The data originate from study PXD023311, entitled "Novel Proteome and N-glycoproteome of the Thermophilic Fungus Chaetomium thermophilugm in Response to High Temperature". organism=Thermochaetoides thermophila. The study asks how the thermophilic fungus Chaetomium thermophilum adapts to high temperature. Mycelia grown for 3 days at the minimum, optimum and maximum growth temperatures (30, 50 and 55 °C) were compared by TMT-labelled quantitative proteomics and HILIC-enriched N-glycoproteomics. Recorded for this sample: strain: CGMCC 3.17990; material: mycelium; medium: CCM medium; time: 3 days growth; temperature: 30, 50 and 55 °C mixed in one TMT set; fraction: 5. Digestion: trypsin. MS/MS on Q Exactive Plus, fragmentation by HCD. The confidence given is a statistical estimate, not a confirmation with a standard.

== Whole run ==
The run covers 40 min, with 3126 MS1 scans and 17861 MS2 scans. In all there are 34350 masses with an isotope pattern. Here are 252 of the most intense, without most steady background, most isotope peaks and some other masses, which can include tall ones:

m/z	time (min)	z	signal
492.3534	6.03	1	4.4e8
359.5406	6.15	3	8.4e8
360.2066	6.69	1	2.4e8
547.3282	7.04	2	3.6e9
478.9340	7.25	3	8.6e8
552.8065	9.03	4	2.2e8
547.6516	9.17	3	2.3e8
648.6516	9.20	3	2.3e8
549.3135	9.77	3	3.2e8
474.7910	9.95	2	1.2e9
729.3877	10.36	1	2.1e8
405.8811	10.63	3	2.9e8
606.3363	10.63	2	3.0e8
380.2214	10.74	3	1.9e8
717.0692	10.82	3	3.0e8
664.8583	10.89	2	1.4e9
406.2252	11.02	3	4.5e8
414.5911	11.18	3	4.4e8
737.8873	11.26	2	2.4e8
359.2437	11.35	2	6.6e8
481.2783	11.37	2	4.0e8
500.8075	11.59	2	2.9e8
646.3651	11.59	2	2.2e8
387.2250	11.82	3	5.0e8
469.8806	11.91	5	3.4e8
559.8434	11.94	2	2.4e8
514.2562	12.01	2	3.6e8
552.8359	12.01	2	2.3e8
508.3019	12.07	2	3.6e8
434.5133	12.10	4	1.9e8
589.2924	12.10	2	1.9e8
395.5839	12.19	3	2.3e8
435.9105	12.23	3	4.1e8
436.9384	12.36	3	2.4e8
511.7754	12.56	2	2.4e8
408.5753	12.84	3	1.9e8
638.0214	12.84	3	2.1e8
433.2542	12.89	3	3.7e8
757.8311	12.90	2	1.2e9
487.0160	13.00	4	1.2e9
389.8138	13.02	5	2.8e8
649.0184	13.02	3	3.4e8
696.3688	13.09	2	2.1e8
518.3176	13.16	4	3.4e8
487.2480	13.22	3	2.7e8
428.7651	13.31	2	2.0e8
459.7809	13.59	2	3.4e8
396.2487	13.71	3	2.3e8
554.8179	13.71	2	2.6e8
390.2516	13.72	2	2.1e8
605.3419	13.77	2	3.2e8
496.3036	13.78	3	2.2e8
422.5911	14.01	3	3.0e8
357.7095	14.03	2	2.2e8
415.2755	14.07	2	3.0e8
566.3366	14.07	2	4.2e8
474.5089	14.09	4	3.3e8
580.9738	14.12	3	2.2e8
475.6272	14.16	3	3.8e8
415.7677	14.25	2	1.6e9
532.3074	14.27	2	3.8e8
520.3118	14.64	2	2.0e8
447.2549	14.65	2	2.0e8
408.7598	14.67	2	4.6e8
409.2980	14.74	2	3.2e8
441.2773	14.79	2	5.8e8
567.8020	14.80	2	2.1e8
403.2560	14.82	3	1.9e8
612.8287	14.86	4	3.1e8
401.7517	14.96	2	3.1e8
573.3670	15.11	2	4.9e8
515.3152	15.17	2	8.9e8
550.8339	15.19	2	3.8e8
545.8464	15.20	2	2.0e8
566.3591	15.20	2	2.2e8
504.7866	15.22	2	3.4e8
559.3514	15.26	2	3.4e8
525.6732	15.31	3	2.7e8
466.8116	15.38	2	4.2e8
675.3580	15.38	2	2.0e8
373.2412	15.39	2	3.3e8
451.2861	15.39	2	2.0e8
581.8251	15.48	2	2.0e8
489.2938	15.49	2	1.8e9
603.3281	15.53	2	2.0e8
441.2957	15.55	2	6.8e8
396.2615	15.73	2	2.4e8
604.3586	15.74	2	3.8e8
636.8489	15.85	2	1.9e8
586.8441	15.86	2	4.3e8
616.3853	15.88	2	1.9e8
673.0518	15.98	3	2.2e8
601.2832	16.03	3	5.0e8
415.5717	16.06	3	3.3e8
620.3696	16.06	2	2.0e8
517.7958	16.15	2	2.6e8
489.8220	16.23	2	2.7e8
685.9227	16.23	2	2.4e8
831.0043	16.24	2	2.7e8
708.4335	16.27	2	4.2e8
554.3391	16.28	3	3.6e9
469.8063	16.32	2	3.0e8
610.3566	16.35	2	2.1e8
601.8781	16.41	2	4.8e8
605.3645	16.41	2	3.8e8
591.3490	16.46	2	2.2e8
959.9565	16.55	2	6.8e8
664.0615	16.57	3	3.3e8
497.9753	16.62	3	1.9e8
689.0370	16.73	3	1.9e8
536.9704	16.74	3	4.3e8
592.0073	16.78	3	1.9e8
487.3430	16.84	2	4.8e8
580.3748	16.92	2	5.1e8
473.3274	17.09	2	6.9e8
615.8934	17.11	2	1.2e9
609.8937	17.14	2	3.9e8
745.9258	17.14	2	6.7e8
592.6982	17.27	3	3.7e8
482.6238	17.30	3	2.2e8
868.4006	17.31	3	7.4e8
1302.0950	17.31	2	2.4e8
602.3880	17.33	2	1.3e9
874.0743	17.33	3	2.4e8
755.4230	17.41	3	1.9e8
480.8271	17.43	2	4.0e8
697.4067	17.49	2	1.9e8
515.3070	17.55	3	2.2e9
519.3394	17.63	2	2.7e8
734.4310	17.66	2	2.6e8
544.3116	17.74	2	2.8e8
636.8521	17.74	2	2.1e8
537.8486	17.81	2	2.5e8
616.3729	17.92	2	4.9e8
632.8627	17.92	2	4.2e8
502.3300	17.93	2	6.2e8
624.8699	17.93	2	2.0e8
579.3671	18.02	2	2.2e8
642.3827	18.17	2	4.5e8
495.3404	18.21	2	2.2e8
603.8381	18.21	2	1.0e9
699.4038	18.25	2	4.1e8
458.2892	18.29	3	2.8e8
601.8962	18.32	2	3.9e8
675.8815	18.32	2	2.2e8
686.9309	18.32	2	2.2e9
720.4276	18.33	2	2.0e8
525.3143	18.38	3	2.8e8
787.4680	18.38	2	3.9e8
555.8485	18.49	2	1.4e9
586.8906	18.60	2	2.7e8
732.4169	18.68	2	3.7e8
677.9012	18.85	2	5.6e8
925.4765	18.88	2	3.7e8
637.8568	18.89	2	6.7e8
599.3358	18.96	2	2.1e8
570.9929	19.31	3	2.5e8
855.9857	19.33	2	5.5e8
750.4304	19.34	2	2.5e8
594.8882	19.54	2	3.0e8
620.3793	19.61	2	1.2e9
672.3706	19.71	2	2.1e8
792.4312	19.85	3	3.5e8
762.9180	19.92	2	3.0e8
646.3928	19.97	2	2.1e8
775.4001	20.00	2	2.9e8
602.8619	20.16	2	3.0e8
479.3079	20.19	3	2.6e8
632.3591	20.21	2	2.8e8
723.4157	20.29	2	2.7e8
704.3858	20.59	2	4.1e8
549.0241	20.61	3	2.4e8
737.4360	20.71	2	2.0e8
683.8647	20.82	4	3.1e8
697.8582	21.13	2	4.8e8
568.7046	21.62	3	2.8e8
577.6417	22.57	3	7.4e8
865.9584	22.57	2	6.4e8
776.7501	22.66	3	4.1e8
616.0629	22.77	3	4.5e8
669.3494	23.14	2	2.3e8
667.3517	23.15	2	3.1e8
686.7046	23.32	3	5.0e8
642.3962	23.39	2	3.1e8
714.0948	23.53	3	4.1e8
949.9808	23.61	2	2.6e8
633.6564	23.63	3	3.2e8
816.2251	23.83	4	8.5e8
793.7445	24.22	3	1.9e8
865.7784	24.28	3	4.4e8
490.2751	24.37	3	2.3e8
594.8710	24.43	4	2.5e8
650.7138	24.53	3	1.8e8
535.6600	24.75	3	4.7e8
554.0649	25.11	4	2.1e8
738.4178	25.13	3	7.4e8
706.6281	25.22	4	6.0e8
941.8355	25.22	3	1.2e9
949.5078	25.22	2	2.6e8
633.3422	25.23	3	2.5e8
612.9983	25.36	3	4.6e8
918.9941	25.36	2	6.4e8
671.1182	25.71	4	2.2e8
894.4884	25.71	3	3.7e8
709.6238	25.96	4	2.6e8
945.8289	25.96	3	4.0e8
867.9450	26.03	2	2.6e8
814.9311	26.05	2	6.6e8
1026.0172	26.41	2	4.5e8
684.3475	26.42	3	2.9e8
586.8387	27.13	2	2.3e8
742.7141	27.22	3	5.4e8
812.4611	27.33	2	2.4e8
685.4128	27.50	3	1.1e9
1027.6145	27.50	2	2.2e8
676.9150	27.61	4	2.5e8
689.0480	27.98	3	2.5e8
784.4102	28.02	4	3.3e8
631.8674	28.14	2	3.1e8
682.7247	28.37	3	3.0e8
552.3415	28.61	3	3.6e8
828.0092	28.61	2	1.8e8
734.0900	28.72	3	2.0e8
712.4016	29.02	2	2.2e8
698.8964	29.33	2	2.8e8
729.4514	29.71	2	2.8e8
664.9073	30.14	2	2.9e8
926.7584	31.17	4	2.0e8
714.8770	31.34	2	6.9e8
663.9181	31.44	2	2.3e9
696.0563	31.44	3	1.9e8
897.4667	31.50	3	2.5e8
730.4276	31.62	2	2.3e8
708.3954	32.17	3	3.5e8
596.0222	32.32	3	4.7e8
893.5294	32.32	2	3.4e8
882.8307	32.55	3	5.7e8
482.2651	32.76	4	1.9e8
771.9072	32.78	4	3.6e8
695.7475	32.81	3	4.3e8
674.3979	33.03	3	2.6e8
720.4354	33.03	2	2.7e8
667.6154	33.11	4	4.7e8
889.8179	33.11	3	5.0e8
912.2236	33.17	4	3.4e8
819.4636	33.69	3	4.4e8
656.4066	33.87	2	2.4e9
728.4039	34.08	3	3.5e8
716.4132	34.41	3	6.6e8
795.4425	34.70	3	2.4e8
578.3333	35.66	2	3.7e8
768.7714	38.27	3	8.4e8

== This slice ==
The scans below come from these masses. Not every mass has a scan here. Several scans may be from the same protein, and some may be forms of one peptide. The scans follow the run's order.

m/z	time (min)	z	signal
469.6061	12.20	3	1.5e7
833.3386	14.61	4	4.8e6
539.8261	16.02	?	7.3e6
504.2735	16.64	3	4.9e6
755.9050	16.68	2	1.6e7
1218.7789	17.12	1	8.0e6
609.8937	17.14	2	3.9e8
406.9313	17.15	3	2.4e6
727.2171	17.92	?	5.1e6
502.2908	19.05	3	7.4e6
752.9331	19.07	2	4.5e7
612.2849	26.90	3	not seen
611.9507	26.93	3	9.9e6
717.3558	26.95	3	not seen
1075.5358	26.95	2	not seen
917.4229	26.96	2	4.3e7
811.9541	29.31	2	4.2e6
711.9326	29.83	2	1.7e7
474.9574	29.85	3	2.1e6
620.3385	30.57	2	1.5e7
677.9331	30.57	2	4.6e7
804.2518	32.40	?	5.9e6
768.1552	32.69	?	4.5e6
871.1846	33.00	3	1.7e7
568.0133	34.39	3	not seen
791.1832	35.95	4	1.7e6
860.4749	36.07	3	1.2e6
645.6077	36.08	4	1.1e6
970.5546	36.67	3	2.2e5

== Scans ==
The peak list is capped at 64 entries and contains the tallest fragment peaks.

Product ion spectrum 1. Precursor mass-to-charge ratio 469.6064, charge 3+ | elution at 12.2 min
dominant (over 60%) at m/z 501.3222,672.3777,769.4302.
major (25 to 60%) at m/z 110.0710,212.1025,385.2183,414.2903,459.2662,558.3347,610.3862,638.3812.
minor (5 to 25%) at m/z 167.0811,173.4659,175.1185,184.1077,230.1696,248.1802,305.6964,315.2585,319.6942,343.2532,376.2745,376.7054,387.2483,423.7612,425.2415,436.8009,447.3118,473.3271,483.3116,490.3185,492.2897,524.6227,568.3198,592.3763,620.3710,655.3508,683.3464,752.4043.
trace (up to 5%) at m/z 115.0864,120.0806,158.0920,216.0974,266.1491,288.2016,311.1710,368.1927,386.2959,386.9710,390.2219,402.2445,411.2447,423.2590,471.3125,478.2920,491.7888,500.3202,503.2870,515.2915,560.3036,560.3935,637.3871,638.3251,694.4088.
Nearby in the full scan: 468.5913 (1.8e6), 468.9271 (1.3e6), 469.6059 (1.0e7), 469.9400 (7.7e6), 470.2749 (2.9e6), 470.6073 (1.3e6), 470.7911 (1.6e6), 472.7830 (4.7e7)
Interpreted peaks: 110.0710 imm(H); 158.0920 y1-NH3; 175.1185 y1; 184.1077 PN-CO internal; 212.1025 PN internal; 230.1696 cleaved tag; 288.2016 y2; 311.1710 PNV internal; 315.2585 a1; 319.6942 b4(2+); 343.2532 b1; 368.1927 PNVG internal; 376.7054 y7-NH3(2+); 385.2183 y7(2+); 386.2959 a2; 402.2445 y3; 414.2903 b2; 425.2415 b6(2+); 459.2662 y4; 473.3271 a3; 483.3116 b3-H2O; 501.3222 b3; 503.2870 b8(2+); 558.3347 y5; 560.3036 b9(2+); 610.3862 a4; 620.3710 b4-H2O; 638.3812 b4; 655.3508 y6-NH3; 672.3777 y6; 752.4043 y7-NH3; 769.4302 y7
Ranked matches: {"[TMT6plex]-LASHPNVGNIR": "confident"}

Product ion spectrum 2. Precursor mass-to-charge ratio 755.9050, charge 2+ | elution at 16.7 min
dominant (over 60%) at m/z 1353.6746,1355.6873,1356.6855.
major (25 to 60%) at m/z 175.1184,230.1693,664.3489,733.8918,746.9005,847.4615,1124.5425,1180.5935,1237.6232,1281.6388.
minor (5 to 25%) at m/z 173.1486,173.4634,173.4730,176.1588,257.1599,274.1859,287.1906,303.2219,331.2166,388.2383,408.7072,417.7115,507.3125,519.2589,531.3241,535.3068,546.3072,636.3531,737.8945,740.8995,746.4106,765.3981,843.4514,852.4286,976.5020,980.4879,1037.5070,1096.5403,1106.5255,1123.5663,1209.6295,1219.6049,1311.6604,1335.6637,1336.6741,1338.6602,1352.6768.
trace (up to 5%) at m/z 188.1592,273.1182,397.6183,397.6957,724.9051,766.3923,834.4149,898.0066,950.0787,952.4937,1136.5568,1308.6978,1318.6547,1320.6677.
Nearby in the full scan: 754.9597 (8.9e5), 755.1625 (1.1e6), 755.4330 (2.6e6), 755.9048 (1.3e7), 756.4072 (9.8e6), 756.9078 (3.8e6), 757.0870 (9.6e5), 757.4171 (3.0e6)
Interpreted peaks: 175.1184 y1; 230.1693 cleaved tag; 257.1599 y2-NH3; 273.1182 SQG internal; 274.1859 y2; 303.2219 a1; 331.2166 b1; 388.2383 b2; 507.3125 a3; 531.3241 y5; 535.3068 b3; 636.3531 a4; 664.3489 b4; 746.4106 y7; 746.9005 precursor-H2O(2+); 765.3981 b5; 834.4149 b6-H2O; 847.4615 y8; 852.4286 b6; 952.4937 a7; 976.5020 y9; 980.4879 b7; 1037.5070 b8; 1096.5403 a9; 1106.5255 b9-H2O; 1123.5663 y10; 1124.5425 b9; 1180.5935 y11; 1209.6295 a10; 1219.6049 b10-H2O; 1237.6232 b10
Ranked matches: {"[TMT6plex]-TGFETSQGSLVR": "confident"}

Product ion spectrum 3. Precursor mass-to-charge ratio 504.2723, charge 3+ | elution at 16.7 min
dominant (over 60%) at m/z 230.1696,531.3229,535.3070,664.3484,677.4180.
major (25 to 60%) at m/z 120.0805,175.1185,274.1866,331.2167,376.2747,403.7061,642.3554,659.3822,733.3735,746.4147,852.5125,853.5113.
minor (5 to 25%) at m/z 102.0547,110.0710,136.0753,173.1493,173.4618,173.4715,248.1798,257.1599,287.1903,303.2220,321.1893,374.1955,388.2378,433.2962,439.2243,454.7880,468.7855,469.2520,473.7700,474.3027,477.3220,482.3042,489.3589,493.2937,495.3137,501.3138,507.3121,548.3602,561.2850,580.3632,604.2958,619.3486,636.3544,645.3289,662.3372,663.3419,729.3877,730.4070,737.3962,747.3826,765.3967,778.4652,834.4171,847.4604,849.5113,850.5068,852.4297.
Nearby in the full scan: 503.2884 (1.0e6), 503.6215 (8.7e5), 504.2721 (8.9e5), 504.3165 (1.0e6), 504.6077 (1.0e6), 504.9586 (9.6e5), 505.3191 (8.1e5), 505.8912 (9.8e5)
The same neutral mass as scan 2, at another charge and at about the same time. Shared peaks include scan 2's b4, b5, b6, y1, y2, y5, y7 and y8.
Interpreted peaks: 102.0547 imm(E); 120.0805 imm(F); 175.1185 y1; 230.1696 cleaved tag; 257.1599 y2-NH3; 274.1866 y2; 303.2220 a1; 321.1893 y6-H2O(2+); 331.2167 b1; 388.2378 b2; 474.3027 y4; 507.3121 a3; 531.3229 y5; 535.3070 b3; 636.3544 a4; 642.3554 y6-NH3; 659.3822 y6; 664.3484 b4; 729.3877 y7-NH3; 737.3962 a5; 746.4147 y7; 747.3826 b5-H2O; 765.3967 b5; 834.4171 b6-H2O; 847.4604 y8; 852.4297 b6
Ranked matches: {"[TMT6plex]-TGFETSQGSLVR": "confident"}

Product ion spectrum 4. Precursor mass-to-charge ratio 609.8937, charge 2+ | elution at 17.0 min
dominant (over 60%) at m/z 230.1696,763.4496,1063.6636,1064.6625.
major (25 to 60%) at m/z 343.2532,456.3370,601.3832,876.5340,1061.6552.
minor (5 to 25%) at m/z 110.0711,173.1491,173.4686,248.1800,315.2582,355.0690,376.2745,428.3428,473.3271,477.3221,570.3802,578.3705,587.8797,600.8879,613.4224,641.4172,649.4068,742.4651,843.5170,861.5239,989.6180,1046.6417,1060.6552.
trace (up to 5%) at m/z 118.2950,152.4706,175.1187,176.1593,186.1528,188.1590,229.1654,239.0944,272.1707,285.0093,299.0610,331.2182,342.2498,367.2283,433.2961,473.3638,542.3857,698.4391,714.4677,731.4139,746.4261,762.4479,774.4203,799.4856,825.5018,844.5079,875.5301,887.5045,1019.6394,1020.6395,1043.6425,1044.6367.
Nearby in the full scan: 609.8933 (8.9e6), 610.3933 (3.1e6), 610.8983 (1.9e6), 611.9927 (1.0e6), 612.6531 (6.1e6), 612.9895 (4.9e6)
Interpreted peaks: 230.1696 cleaved tag; 315.2582 a1; 343.2532 b1; 376.2745 y1; 428.3428 a2; 456.3370 b2; 477.3221 y2; 542.3857 a3; 570.3802 b3; 578.3705 y3; 600.8879 precursor-H2O(2+); 601.3832 precursor-NH3(2+); 613.4224 a4; 641.4172 b4; 649.4068 y4; 714.4677 a5; 742.4651 b5; 746.4261 y5-NH3; 763.4496 y5; 825.5018 b6-H2O; 843.5170 b6; 876.5340 y6
Ranked matches: {"[TMT6plex]-LINATTK[TMT6plex]": "confident"}

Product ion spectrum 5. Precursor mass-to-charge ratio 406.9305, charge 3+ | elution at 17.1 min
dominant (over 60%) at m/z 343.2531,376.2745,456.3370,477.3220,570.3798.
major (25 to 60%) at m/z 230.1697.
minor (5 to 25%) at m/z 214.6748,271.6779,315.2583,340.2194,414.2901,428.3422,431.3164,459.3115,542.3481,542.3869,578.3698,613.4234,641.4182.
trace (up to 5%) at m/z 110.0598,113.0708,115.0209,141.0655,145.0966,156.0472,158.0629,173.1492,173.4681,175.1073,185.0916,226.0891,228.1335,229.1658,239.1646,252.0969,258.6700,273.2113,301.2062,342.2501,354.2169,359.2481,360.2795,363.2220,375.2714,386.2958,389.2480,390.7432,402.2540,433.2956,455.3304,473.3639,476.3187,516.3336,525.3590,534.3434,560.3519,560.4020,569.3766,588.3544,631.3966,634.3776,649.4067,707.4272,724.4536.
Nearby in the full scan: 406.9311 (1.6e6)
Same neutral mass as scan 4, at another charge and at about the same time. Recurring here: that scan's b1, b2, b3, b4, y1, y2, y3 and y4.
Interpreted peaks: 228.1335 IN internal; 230.1697 cleaved tag; 239.1646 y2(2+); 315.2583 a1; 343.2531 b1; 359.2481 y1-NH3; 376.2745 y1; 428.3422 a2; 456.3370 b2; 459.3115 y2-H2O; 477.3220 y2; 542.3869 a3; 570.3798 b3; 578.3698 y3; 613.4234 a4; 631.3966 y4-H2O; 641.4182 b4; 649.4067 y4; 724.4536 b5-H2O
Ranked matches: {"[TMT6plex]-LINATTK[TMT6plex]": "confident"}

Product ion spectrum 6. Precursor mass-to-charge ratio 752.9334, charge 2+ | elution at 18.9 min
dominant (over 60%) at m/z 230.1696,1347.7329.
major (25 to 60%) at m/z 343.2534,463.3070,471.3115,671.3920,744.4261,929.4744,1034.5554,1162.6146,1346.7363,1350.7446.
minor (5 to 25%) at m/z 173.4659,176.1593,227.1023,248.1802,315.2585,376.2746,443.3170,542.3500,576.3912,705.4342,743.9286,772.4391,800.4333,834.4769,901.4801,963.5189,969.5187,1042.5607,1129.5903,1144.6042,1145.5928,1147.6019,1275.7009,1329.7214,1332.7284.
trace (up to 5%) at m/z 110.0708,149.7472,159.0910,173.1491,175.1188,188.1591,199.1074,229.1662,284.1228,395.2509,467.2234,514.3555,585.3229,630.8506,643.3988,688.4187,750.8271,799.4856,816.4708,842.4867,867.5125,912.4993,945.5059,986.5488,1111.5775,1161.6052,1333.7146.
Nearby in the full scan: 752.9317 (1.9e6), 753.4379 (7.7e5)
Interpreted peaks: 230.1696 cleaved tag; 315.2585 a1; 343.2534 b1; 376.2746 y1; 443.3170 a2; 463.3070 y2; 471.3115 b2; 514.3555 a3; 542.3500 b3; 576.3912 y3; 643.3988 a4; 671.3920 b4; 705.4342 y4; 743.9286 precursor-H2O(2+); 744.4261 precursor-NH3(2+); 772.4391 a5; 800.4333 b5; 816.4708 y5-H2O; 834.4769 y5; 901.4801 a6; 929.4744 b6; 945.5059 y6-H2O; 963.5189 y6; 1034.5554 y7; 1042.5607 b7; 1111.5775 b8-H2O; 1129.5903 b8; 1144.6042 y8-H2O; 1145.5928 y8-NH3; 1162.6146 y8
Ranked matches: {"[TMT6plex]-LQAEEELSK[TMT6plex]": "confident"}

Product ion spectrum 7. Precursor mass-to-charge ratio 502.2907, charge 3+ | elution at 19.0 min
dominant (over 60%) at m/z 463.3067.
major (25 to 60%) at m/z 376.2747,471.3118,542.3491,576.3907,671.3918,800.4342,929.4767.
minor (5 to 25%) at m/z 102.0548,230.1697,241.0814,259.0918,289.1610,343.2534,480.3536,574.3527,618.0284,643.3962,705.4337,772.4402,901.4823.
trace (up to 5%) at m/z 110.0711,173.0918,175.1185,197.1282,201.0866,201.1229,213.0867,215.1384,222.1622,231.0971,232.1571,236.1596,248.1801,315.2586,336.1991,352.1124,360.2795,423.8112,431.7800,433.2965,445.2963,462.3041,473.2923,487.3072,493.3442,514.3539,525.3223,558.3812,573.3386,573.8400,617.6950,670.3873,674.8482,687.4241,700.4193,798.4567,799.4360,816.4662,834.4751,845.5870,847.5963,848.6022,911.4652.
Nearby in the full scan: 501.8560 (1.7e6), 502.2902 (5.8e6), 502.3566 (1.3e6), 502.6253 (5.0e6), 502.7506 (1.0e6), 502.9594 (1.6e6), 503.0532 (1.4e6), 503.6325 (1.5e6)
Same neutral mass as scan 6, in a different charge state and at about the same time. Recurring here: scan 6's b4, b5, b6, y1, y2, y3, y4 and y5.
Interpreted peaks: 102.0548 imm(E); 173.0918 AE-CO internal; 201.0866 AE internal; 201.1229 LS internal; 230.1697 cleaved tag; 231.0971 EE-CO internal; 232.1571 y2(2+); 241.0814 EE-H2O internal; 259.0918 EE internal; 315.2586 a1; 343.2534 b1; 376.2747 y1; 445.2963 y2-H2O; 463.3067 y2; 471.3118 b2; 514.3539 a3; 525.3223 b3-NH3; 542.3491 b3; 558.3812 y3-H2O; 576.3907 y3; 643.3962 a4; 671.3918 b4; 687.4241 y4-H2O; 705.4337 y4; 772.4402 a5; 800.4342 b5; 816.4662 y5-H2O; 834.4751 y5; 901.4823 a6; 911.4652 b6-H2O; 929.4767 b6
Ranked matches: {"[TMT6plex]-LQAEEELSK[TMT6plex]": "confident"}

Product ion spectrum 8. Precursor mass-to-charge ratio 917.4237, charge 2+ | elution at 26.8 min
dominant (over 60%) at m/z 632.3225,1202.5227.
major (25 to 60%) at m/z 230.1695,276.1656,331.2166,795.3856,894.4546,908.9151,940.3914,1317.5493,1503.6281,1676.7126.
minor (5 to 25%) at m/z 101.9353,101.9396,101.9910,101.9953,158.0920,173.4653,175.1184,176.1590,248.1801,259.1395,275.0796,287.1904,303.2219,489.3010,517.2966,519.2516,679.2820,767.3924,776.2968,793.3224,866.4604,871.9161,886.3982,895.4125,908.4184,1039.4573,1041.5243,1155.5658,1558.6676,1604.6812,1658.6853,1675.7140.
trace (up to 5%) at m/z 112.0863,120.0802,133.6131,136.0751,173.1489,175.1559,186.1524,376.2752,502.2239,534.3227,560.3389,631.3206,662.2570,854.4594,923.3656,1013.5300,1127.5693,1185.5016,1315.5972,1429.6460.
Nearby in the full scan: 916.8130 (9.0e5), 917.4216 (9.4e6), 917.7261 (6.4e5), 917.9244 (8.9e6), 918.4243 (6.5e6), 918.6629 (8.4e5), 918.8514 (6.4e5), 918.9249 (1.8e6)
Interpreted peaks: 112.0863 imm(R-NH3); 120.0802 imm(F); 136.0751 imm(Y); 158.0920 y1-NH3; 175.1184 y1; 230.1695 cleaved tag; 259.1395 y2-NH3; 275.0796 NC[Carbamidomethyl] internal; 276.1656 y2; 303.2219 a1; 331.2166 b1; 489.3010 a2; 502.2239 y5-NH3; 517.2966 b2; 519.2516 y5; 632.3225 b3; 662.2570 y6-NH3; 679.2820 y6; 767.3924 a4; 776.2968 y7-NH3; 793.3224 y7; 795.3856 b4; 866.4604 a5; 894.4546 b5; 908.4184 precursor-H2O(2+); 908.9151 precursor-NH3(2+); 923.3656 y8-NH3; 940.3914 y8; 1013.5300 a6; 1039.4573 y9; 1041.5243 b6; 1127.5693 a7; 1155.5658 b7; 1185.5016 y10-NH3; 1202.5227 y10; 1315.5972 b8; 1317.5493 y11; 1429.6460 b10; 1503.6281 y12; 1558.6676 b11
Ranked matches: {"[TMT6plex]-TWDYVFNC[Carbamidomethyl]GGETR": "confident"}

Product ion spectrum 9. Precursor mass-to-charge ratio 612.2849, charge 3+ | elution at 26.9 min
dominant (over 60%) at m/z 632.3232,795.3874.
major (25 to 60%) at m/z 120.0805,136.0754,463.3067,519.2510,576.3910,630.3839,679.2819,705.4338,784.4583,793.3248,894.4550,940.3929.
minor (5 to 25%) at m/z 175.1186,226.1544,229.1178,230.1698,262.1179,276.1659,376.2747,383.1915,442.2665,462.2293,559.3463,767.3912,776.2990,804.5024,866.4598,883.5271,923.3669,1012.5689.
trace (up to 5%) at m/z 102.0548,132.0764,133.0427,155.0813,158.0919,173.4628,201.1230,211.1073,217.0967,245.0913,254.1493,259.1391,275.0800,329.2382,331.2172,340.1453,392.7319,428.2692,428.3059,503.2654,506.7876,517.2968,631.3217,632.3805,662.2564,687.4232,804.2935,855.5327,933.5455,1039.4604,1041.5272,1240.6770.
Interpreted peaks: 102.0548 imm(E); 120.0805 imm(F); 133.0427 imm(C(cam)); 136.0754 imm(Y); 158.0919 y1-NH3; 175.1186 y1; 230.1698 cleaved tag; 259.1391 y2-NH3; 262.1179 FN internal; 275.0800 NC[Carbamidomethyl] internal; 276.1659 y2; 331.2172 b1; 340.1453 y6(2+); 462.2293 y4; 517.2968 b2; 519.2510 y5; 632.3232 b3; 662.2564 y6-NH3; 679.2819 y6; 767.3912 a4; 776.2990 y7-NH3; 793.3248 y7; 795.3874 b4; 866.4598 a5; 894.4550 b5; 923.3669 y8-NH3; 940.3929 y8; 1039.4604 y9; 1041.5272 b6
Ranked matches: {"[TMT6plex]-TWDYVFNC[Carbamidomethyl]GGETR at M+1": "confident"}

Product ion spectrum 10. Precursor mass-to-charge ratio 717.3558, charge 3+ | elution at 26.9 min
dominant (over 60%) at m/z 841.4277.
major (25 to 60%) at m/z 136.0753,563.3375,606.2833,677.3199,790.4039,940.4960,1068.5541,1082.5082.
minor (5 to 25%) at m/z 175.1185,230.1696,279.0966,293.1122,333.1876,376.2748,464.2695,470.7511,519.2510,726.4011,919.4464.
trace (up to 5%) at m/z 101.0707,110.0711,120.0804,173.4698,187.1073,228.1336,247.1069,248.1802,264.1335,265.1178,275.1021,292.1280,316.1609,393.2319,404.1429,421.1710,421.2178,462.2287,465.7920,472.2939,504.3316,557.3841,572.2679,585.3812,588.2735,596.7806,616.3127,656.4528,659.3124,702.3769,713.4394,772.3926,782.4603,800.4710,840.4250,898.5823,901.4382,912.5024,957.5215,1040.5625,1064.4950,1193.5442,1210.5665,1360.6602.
Interpreted peaks: 101.0707 imm(Q); 136.0753 imm(Y); 175.1185 y1; 228.1336 VQ internal; 230.1696 cleaved tag; 264.1335 QY-CO internal; 265.1178 YE-CO internal; 275.1021 YE-H2O internal; 279.0966 YD internal; 292.1280 QY internal; 293.1122 YE internal; 316.1609 y3-NH3; 333.1876 y3; 393.2319 b1; 421.1710 QYE internal; 462.2287 y4; 464.2695 b2; 519.2510 y5; 563.3375 b3; 588.2735 y6-H2O; 596.7806 y11-H2O(2+); 606.2833 y6; 659.3124 y7-H2O; 677.3199 y7; 726.4011 b4; 772.3926 y8-H2O; 790.4039 y8; 841.4277 b5; 901.4382 y9-H2O; 912.5024 a6; 919.4464 y9; 940.4960 b6; 1040.5625 a7; 1064.4950 y10-H2O; 1068.5541 b7; 1082.5082 y10; 1193.5442 y11-NH3; 1210.5665 y11; 1360.6602 b9
Ranked matches: {"[TMT6plex]-YAVYDVQYELASGEGTR": "confident"}

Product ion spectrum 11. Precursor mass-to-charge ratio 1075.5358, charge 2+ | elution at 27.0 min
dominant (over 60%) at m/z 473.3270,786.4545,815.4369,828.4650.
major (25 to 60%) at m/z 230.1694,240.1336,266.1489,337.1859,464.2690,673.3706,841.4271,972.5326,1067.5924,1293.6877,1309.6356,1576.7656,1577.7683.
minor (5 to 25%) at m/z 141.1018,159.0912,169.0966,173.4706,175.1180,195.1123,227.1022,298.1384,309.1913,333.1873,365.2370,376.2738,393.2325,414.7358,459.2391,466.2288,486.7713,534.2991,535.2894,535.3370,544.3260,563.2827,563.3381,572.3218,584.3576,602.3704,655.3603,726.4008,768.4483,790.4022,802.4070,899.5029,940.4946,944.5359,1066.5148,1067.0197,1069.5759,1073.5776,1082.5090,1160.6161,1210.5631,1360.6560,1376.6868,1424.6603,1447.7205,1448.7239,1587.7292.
Same neutral mass as scan 10, in a different charge state and at about the same time. Shared peaks include that scan's b5, b6, b9, y1, y3, y8, y10 and y11.
Interpreted peaks: 175.1180 y1; 230.1694 cleaved tag; 333.1873 y3; 365.2370 a1; 393.2325 b1; 464.2690 b2; 535.3370 a3; 563.3381 b3; 726.4008 b4; 790.4022 y8; 841.4271 b5; 940.4946 b6; 1067.0197 precursor-NH3(2+); 1082.5090 y10; 1210.5631 y11; 1309.6356 y12; 1360.6560 b9; 1424.6603 y13; 1587.7292 y14
Ranked matches: {"[TMT6plex]-YAVYDVQYELASGEGTR": "confident"}

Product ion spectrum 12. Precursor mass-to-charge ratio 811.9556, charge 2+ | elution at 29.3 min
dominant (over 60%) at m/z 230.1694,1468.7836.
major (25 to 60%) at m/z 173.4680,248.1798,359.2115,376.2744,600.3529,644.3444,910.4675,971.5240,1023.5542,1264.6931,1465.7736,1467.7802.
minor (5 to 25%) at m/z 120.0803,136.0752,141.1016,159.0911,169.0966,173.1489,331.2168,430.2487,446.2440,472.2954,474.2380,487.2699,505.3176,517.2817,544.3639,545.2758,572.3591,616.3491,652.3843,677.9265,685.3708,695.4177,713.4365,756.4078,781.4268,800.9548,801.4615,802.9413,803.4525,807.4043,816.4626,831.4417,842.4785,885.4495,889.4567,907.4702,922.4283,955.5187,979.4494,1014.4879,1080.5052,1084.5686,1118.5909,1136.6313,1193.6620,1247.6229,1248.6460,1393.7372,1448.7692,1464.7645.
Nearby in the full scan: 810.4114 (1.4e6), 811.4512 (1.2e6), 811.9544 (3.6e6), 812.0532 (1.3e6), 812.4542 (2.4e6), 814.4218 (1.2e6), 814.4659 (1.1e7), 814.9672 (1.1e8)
Interpreted peaks: 120.0803 imm(F); 230.1694 cleaved tag; 331.2168 a1; 359.2115 b1; 376.2744 y1; 430.2487 b2; 487.2699 b3; 505.3176 y2; 572.3591 a4; 600.3529 b4; 652.3843 y3; 713.4365 b5; 781.4268 y4; 802.9413 precursor-H2O(2+); 842.4785 b6; 910.4675 y5; 971.5240 b7; 1023.5542 y6; 1118.5909 b8; 1136.6313 y7; 1193.6620 y8; 1247.6229 b9; 1264.6931 y9
Ranked matches: {"[TMT6plex]-EAGLLEEFEK[TMT6plex]": "confident"}

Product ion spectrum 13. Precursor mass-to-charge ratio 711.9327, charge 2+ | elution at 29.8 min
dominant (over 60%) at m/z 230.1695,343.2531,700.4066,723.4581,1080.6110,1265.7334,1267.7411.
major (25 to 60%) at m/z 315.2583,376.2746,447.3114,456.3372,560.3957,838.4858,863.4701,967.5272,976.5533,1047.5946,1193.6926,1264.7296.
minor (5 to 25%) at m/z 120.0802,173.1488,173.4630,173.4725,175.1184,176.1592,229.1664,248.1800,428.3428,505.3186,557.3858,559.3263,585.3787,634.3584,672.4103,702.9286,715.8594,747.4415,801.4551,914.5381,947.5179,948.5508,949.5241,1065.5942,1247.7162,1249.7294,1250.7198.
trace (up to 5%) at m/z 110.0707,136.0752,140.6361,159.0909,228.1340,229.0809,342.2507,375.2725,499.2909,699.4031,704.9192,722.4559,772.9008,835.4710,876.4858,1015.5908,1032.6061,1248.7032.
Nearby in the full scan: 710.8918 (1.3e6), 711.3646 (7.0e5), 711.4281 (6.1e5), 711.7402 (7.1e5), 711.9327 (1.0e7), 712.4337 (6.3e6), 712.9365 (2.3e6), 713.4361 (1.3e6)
Interpreted peaks: 136.0752 imm(Y); 230.1695 cleaved tag; 315.2583 a1; 343.2531 b1; 376.2746 y1; 428.3428 a2; 447.3114 y2; 456.3372 b2; 557.3858 a3; 560.3957 y3; 585.3787 b3; 672.4103 a4; 700.4066 b4; 702.9286 precursor-H2O(2+); 723.4581 y4; 835.4710 a5; 838.4858 y5; 863.4701 b5; 949.5241 y6-H2O; 967.5272 y6; 976.5533 b6; 1047.5946 b7; 1080.6110 y7
Ranked matches: {"[TMT6plex]-LIEDYLAK[TMT6plex]": "confident"}

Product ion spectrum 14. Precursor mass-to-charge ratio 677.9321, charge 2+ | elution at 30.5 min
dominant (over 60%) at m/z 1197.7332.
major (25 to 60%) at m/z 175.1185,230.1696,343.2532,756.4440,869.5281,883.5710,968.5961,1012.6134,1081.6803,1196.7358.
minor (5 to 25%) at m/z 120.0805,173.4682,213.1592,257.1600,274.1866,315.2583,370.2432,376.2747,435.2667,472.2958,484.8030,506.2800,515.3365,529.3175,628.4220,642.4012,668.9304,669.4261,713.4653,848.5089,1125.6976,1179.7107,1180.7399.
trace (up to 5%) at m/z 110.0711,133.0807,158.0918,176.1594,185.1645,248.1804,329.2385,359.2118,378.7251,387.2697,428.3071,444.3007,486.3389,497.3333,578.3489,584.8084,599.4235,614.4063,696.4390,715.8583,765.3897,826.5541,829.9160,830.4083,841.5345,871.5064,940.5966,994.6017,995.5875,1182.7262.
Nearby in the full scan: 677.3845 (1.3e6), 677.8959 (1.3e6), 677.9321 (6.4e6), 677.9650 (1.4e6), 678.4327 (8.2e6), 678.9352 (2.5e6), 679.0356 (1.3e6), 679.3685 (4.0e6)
Interpreted peaks: 158.0918 y1-NH3; 175.1185 y1; 185.1645 LV-CO internal; 213.1592 LV internal; 230.1696 cleaved tag; 257.1600 y2-NH3; 274.1866 y2; 315.2583 a1; 343.2532 b1; 370.2432 y3-NH3; 387.2697 y3; 444.3007 a2; 472.2958 b2; 486.3389 y4; 529.3175 b3; 599.4235 y5; 614.4063 a4; 642.4012 b4; 668.9304 precursor-H2O(2+); 669.4261 precursor-NH3(2+); 696.4390 y6-NH3; 713.4653 y6; 756.4440 b5; 826.5541 y7; 841.5345 a6; 869.5281 b6; 883.5710 y8; 940.5966 a7; 968.5961 b7; 994.6017 y9-H2O; 995.5875 y9-NH3; 1012.6134 y9; 1081.6803 b8; 1180.7399 b9
Ranked matches: {"[TMT6plex]-IEGLNLVIVR": "confident"}

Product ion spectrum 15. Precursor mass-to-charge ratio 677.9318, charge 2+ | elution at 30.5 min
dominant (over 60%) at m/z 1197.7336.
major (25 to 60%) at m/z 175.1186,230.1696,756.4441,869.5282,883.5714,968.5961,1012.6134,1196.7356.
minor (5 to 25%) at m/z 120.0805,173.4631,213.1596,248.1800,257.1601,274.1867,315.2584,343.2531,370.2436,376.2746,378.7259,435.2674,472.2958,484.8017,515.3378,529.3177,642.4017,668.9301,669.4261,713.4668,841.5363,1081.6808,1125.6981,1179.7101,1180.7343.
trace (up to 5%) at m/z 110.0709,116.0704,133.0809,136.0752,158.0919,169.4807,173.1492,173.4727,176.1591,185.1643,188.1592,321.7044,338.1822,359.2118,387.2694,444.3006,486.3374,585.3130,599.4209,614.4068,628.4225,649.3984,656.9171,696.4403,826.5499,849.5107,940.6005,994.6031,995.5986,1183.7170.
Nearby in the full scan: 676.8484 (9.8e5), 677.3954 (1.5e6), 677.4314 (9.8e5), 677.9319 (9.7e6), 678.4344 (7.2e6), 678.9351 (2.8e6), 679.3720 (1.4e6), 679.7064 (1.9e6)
Same precursor as scan 14 and at about the same time. Recurring here: scan 14's y2, y3, y4, y5, y6, y7, y8 and y9.
Interpreted peaks: 158.0919 y1-NH3; 175.1186 y1; 185.1643 LV-CO internal; 213.1596 LV internal; 230.1696 cleaved tag; 257.1601 y2-NH3; 274.1867 y2; 315.2584 a1; 343.2531 b1; 370.2436 y3-NH3; 387.2694 y3; 444.3006 a2; 472.2958 b2; 486.3374 y4; 529.3177 b3; 599.4209 y5; 614.4068 a4; 642.4017 b4; 668.9301 precursor-H2O(2+); 669.4261 precursor-NH3(2+); 696.4403 y6-NH3; 713.4668 y6; 756.4441 b5; 826.5499 y7; 841.5363 a6; 869.5282 b6; 883.5714 y8; 940.6005 a7; 968.5961 b7; 994.6031 y9-H2O; 1012.6134 y9; 1081.6808 b8
Ranked matches: {"[TMT6plex]-IEGLNLVIVR": "confident"}

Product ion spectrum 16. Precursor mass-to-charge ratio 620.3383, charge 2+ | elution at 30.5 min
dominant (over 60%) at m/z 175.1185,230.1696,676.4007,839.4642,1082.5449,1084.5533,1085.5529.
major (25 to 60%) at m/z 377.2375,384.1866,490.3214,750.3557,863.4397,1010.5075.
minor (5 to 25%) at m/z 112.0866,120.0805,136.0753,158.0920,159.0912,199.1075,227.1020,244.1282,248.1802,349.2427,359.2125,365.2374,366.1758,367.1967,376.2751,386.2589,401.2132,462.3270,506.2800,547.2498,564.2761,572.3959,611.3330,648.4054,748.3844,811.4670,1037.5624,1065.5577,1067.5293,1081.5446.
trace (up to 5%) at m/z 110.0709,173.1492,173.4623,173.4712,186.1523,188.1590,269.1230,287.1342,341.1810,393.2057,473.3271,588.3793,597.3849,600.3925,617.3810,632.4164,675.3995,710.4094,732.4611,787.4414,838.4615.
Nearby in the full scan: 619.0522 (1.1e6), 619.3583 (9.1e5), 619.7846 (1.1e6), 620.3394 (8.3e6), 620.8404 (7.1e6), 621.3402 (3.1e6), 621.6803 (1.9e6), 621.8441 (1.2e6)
Interpreted peaks: 112.0866 imm(R-NH3); 120.0805 imm(F); 136.0753 imm(Y); 158.0920 y1-NH3; 159.0912 imm(W); 175.1185 y1; 199.1075 PE-CO internal; 227.1020 PE internal; 230.1696 cleaved tag; 287.1342 y2-NH3; 349.2427 a1; 377.2375 b1; 384.1866 y3-NH3; 401.2132 y3; 462.3270 a2; 490.3214 b2; 547.2498 y4-NH3; 564.2761 y4; 611.3330 precursor-H2O(2+); 648.4054 a3; 676.4007 b3; 750.3557 y5; 811.4670 a4; 839.4642 b4; 863.4397 y6; 1037.5624 a6; 1065.5577 b6
Ranked matches: {"[TMT6plex]-FLWYPER": "confident"}

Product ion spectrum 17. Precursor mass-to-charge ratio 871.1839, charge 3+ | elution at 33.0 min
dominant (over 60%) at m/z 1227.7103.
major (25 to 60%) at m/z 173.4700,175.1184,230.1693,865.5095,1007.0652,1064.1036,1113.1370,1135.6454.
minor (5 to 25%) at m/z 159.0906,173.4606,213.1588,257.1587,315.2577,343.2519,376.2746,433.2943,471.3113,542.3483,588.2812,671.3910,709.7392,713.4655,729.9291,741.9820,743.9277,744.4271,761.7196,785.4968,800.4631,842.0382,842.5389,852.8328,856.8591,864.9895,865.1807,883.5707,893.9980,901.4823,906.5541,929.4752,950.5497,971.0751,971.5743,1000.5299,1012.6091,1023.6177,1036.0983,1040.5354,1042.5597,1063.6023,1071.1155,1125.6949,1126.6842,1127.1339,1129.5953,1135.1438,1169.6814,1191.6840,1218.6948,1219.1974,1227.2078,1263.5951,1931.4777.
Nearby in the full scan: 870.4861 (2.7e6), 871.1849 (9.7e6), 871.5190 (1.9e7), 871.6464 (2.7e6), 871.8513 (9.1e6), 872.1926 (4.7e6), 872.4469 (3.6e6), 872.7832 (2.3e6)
Relative to scan 6, the neutral mass is about 1106.68 Da heavier. Shared peaks include that scan's b1, b2, b3, b4, b6, b7 and b8.
Interpreted peaks: 175.1184 y1; 213.1588 LV internal; 230.1693 cleaved tag; 257.1587 y2-NH3; 315.2577 a1; 343.2519 b1; 471.3113 b2; 542.3483 b3; 671.3910 b4; 713.4655 y6; 741.9820 y11(2+); 743.9277 b9(2+); 744.4271 b9(2+) iso1; 785.4968 y12(2+); 800.4631 b10(2+); 842.0382 y13(2+); 842.5389 y13(2+) iso1; 864.9895 b11(2+); 865.1807 precursor-H2O(3+); 865.5095 precursor-NH3(3+); 883.5707 y8; 901.4823 a6; 906.5541 y14(2+); 929.4752 b6; 971.0751 y15(2+); 971.5743 y15(2+) iso1; 1007.0652 b14(2+); 1012.6091 y9; 1042.5597 b7; 1063.6023 b15(2+); 1064.1036 b15(2+) iso1; 1071.1155 y17(2+); 1113.1370 b16(2+); 1125.6949 y10; 1129.5953 b8; 1135.1438 y18(2+); 1135.6454 y18(2+) iso1; 1169.6814 b17(2+)
Ranked matches: {"[TMT6plex]-LQAEEELSK[TMT6plex]IEGLNLVIVR": "confident"}

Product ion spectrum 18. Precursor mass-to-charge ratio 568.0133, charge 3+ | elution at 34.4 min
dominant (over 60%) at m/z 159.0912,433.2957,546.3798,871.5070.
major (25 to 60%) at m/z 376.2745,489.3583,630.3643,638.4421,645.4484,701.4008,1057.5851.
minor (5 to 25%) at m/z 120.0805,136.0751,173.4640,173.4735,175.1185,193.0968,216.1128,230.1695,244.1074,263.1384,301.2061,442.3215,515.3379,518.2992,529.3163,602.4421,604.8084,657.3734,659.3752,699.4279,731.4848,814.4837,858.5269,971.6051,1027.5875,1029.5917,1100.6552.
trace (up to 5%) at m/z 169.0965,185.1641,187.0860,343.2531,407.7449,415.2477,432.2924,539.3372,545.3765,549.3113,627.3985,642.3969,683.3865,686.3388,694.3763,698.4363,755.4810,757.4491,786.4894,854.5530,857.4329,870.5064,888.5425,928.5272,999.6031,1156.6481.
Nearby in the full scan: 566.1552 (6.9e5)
Interpreted peaks: 159.0912 imm(W); 216.1128 GW-CO internal; 230.1695 cleaved tag; 244.1074 GW internal; 301.2061 b1; 376.2745 y1; 433.2957 y2; 515.3379 b3; 546.3798 y3; 630.3643 b4; 645.4484 y4; 683.3865 b5-H2O; 701.4008 b5; 786.4894 a6; 814.4837 b6; 871.5070 b7; 888.5425 y6; 1029.5917 a8; 1057.5851 b8; 1156.6481 b9
Ranked matches: {"[TMT6plex]-ATLN[Deamidated]ALGWVLGK[TMT6plex]": "confident"}

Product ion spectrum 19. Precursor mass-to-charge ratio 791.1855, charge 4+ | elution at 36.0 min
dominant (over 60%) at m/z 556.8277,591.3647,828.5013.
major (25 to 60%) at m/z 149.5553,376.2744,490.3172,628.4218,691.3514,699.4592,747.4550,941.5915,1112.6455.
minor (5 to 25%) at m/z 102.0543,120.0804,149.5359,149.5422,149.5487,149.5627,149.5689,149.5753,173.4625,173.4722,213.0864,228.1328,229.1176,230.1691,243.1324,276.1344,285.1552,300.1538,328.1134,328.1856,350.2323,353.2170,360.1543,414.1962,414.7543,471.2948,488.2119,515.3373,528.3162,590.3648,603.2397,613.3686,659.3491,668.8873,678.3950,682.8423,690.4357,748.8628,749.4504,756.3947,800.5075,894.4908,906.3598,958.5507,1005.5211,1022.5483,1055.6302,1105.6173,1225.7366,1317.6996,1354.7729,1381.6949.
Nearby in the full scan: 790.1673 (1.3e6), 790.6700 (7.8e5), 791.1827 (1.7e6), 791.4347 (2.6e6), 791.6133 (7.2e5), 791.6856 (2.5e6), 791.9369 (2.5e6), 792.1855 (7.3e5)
Interpreted peaks: 102.0543 imm(E); 120.0804 imm(F); 213.0864 DP internal; 228.1328 LN internal; 229.1176 EV internal; 230.1691 cleaved tag; 243.1324 EL internal; 276.1344 FQ internal; 285.1552 LNG internal; 300.1538 GLE internal; 328.1134 DPD internal; 328.1856 EVV internal; 360.1543 PDF internal; 376.2744 y1; 414.1962 ELNG internal; 488.2119 PDFQ internal; 490.3172 y2; 515.3373 b3; 591.3647 y3; 628.4218 b4; 659.3491 y10-CH4SO(2+); 682.8423 y10-NH3(2+); 690.4357 y4; 691.3514 y10(2+); 699.4592 b5; 747.4550 y5; 748.8628 y11(2+); 800.5075 a6; 828.5013 b6; 894.4908 y6; 941.5915 b7; 958.5507 y7-CH4SO; 1005.5211 y7-NH3; 1022.5483 y7; 1055.6302 b8; 1105.6173 y8-CH4SO; 1112.6455 b9; 1225.7366 b10; 1317.6996 y10-CH4SO; 1354.7729 b11; 1381.6949 y10
Ranked matches: {"[TMT6plex]-TLALAELNGLEVVLDPDFQM[Oxidation]GVTNK[TMT6plex]": "confident"}

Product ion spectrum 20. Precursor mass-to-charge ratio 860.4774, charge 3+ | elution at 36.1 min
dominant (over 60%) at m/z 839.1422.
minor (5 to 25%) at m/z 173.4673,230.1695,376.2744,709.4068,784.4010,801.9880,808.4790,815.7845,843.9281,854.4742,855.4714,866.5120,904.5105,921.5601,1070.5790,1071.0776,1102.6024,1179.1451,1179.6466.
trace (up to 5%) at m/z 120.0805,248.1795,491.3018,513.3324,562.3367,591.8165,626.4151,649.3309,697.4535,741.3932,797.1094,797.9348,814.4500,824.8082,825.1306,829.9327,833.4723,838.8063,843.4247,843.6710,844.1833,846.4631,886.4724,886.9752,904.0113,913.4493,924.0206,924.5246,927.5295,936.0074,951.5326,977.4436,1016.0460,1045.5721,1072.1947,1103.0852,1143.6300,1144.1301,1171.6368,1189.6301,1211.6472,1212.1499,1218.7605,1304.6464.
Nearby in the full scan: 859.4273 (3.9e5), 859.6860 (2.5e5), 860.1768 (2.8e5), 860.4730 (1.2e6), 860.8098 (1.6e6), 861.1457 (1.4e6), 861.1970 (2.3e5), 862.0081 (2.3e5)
Interpreted peaks: 120.0805 imm(F); 230.1695 cleaved tag; 376.2744 y1; 491.3018 y2; 562.3367 y3; 709.4068 y4; 784.4010 b5-CH4SO; 801.9880 y12(2+); 808.4790 y5; 829.9327 b12(2+); 839.1422 precursor-CH4SO(3+); 854.4742 precursor-H2O(3+); 866.5120 y13(2+); 886.4724 b13(2+); 886.9752 b13(2+) iso1; 913.4493 b6-CH4SO; 921.5601 y6; 924.0206 y14(2+); 924.5246 y14(2+) iso1; 936.0074 b14(2+); 977.4436 b6; 1045.5721 y16(2+); 1218.7605 y9
Ranked matches: {"[TMT6plex]-M[Oxidation]LNEDELRDALLLVFAN[Deamidated]K[TMT6plex]": "confident"}

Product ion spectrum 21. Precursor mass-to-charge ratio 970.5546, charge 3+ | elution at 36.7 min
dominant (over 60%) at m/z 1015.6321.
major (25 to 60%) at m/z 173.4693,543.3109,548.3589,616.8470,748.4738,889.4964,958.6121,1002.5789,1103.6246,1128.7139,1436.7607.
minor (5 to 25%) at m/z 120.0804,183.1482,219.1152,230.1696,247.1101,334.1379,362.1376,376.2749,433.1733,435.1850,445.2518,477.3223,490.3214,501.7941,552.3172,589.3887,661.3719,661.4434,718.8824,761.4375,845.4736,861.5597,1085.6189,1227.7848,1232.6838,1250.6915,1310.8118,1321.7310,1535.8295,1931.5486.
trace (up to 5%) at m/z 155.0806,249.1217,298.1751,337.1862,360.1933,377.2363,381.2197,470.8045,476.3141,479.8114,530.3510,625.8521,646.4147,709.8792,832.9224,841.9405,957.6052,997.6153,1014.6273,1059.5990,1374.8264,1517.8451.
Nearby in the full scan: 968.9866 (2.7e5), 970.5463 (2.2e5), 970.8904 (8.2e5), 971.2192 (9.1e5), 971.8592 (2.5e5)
Interpreted peaks: 120.0804 imm(F); 155.0806 GP internal; 219.1152 VM[Oxidation]-CO internal; 230.1696 cleaved tag; 247.1101 VM[Oxidation] internal; 249.1217 TF internal; 298.1751 PLS internal; 334.1379 FAD internal; 360.1933 M[Oxidation]VL internal; 362.1376 DVM[Oxidation] internal; 376.2749 y1; 377.2363 b1; 433.1733 ADVM[Oxidation] internal; 435.1850 TFAD internal; 470.8045 y7-H2O(2+); 477.3223 y2; 479.8114 y7(2+); 490.3214 b2; 530.3510 y3-H2O; 548.3589 y3; 589.3887 b3; 646.4147 b4; 661.4434 y4; 748.4738 y5; 761.4375 b5; 861.5597 y6; 889.4964 b6; 958.6121 y7; 997.6153 y8-H2O; 1002.5789 b7; 1015.6321 y8; 1085.6189 b8-H2O; 1103.6246 b8; 1128.7139 y9; 1227.7848 y10; 1232.6838 b9-H2O; 1250.6915 b9; 1321.7310 b10; 1374.8264 y11; 1436.7607 b11; 1535.8295 b12
Ranked matches: {"[TMT6plex]-FLVGDQLTFADVM[Oxidation]VLGPLSLATK[TMT6plex]": "confident"}

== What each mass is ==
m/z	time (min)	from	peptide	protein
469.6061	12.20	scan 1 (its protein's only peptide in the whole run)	[TMT6plex]-LASHPNVGNIR	Aminotransferase-like protein (G0S642) (rests on one peptide)
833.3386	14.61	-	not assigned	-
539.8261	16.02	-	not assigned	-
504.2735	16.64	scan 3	[TMT6plex]-TGFETSQGSLVR	Cation-transporting ATPase-like protein (G0S4Z4)
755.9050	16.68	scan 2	[TMT6plex]-TGFETSQGSLVR	Cation-transporting ATPase-like protein (G0S4Z4)
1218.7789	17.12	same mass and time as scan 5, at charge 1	[TMT6plex]-LINATTK[TMT6plex]	Cofilin (G0RYB2)
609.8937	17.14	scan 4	[TMT6plex]-LINATTK[TMT6plex]	Cofilin (G0RYB2)
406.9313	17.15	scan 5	[TMT6plex]-LINATTK[TMT6plex]	Cofilin (G0RYB2)
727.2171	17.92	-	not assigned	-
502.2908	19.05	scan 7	[TMT6plex]-LQAEEELSK[TMT6plex]	NAD-dependent epimerase/dehydratase domain-containing protein (G0SDY4)
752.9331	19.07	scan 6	[TMT6plex]-LQAEEELSK[TMT6plex]	NAD-dependent epimerase/dehydratase domain-containing protein (G0SDY4)
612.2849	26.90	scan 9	[TMT6plex]-TWDYVFNC[Carbamidomethyl]GGETR at M+1	NAD-dependent epimerase/dehydratase domain-containing protein (G0SDY4)
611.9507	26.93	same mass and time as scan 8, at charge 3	[TMT6plex]-TWDYVFNC[Carbamidomethyl]GGETR	NAD-dependent epimerase/dehydratase domain-containing protein (G0SDY4)
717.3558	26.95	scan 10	[TMT6plex]-YAVYDVQYELASGEGTR	Cofilin (G0RYB2)
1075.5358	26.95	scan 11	[TMT6plex]-YAVYDVQYELASGEGTR	Cofilin (G0RYB2)
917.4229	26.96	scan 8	[TMT6plex]-TWDYVFNC[Carbamidomethyl]GGETR	NAD-dependent epimerase/dehydratase domain-containing protein (G0SDY4)
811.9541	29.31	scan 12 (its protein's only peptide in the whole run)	[TMT6plex]-EAGLLEEFEK[TMT6plex]	Putative resistance protein (G0S691) (rests on one peptide)
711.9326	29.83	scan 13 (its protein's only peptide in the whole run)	[TMT6plex]-LIEDYLAK[TMT6plex]	Trafficking protein particle complex subunit BET3 (G0S9U8) (rests on one peptide)
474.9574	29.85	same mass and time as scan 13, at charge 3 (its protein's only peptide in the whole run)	[TMT6plex]-LIEDYLAK[TMT6plex]	Trafficking protein particle complex subunit BET3 (G0S9U8) (rests on one peptide)
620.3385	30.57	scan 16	[TMT6plex]-FLWYPER	Cation-transporting ATPase-like protein (G0S4Z4)
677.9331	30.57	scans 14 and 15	[TMT6plex]-IEGLNLVIVR	NAD-dependent epimerase/dehydratase domain-containing protein (G0SDY4)
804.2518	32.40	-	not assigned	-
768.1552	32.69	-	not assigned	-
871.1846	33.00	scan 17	[TMT6plex]-LQAEEELSK[TMT6plex]IEGLNLVIVR	NAD-dependent epimerase/dehydratase domain-containing protein (G0SDY4)
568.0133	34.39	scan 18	[TMT6plex]-ATLN[Deamidated]ALGWVLGK[TMT6plex]	Cation-transporting ATPase-like protein (G0S4Z4)
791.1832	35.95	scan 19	[TMT6plex]-TLALAELNGLEVVLDPDFQM[Oxidation]GVTNK[TMT6plex]	Glutathione S-transferase-like protein (G0S391)
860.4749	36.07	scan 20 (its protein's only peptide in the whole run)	[TMT6plex]-M[Oxidation]LNEDELRDALLLVFAN[Deamidated]K[TMT6plex]	ADP-ribosylation factor (G0SCQ5) (rests on one peptide)
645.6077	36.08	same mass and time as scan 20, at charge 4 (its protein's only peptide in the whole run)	[TMT6plex]-M[Oxidation]LNEDELRDALLLVFAN[Deamidated]K[TMT6plex]	ADP-ribosylation factor (G0SCQ5) (rests on one peptide)
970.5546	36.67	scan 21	[TMT6plex]-FLVGDQLTFADVM[Oxidation]VLGPLSLATK[TMT6plex]	Glutathione S-transferase-like protein (G0S391)

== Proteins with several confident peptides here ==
- Scans 2, 3, 16 and 18: 3 peptides of Cation-transporting ATPase-like protein (CTHT_0032200, G0S4Z4, Chaetomium thermophilum). These scans cover residues 136-142, 384-395 and 573-584 of its 1328 residues.
- Scans 4, 5, 10 and 11: 2 peptides of Cofilin (CTHT_0006070, G0RYB2, Chaetomium thermophilum). These scans cover residues 58-64 and 76-92 of its 155 residues.
- Scans 6, 7, 8, 9, 14, 15 and 17: 4 peptides of NAD-dependent epimerase/dehydratase domain-containing protein (CTHT_0053440, G0SDY4, Chaetomium thermophilum). These scans cover residues 81-93 and 157-175 of its 376 residues.
- Scans 19 and 21: 2 peptides of Glutathione S-transferase-like protein (CTHT_0020140, G0S391, Chaetomium thermophilum). These scans cover residues 19-43 and 157-179 of its 222 residues.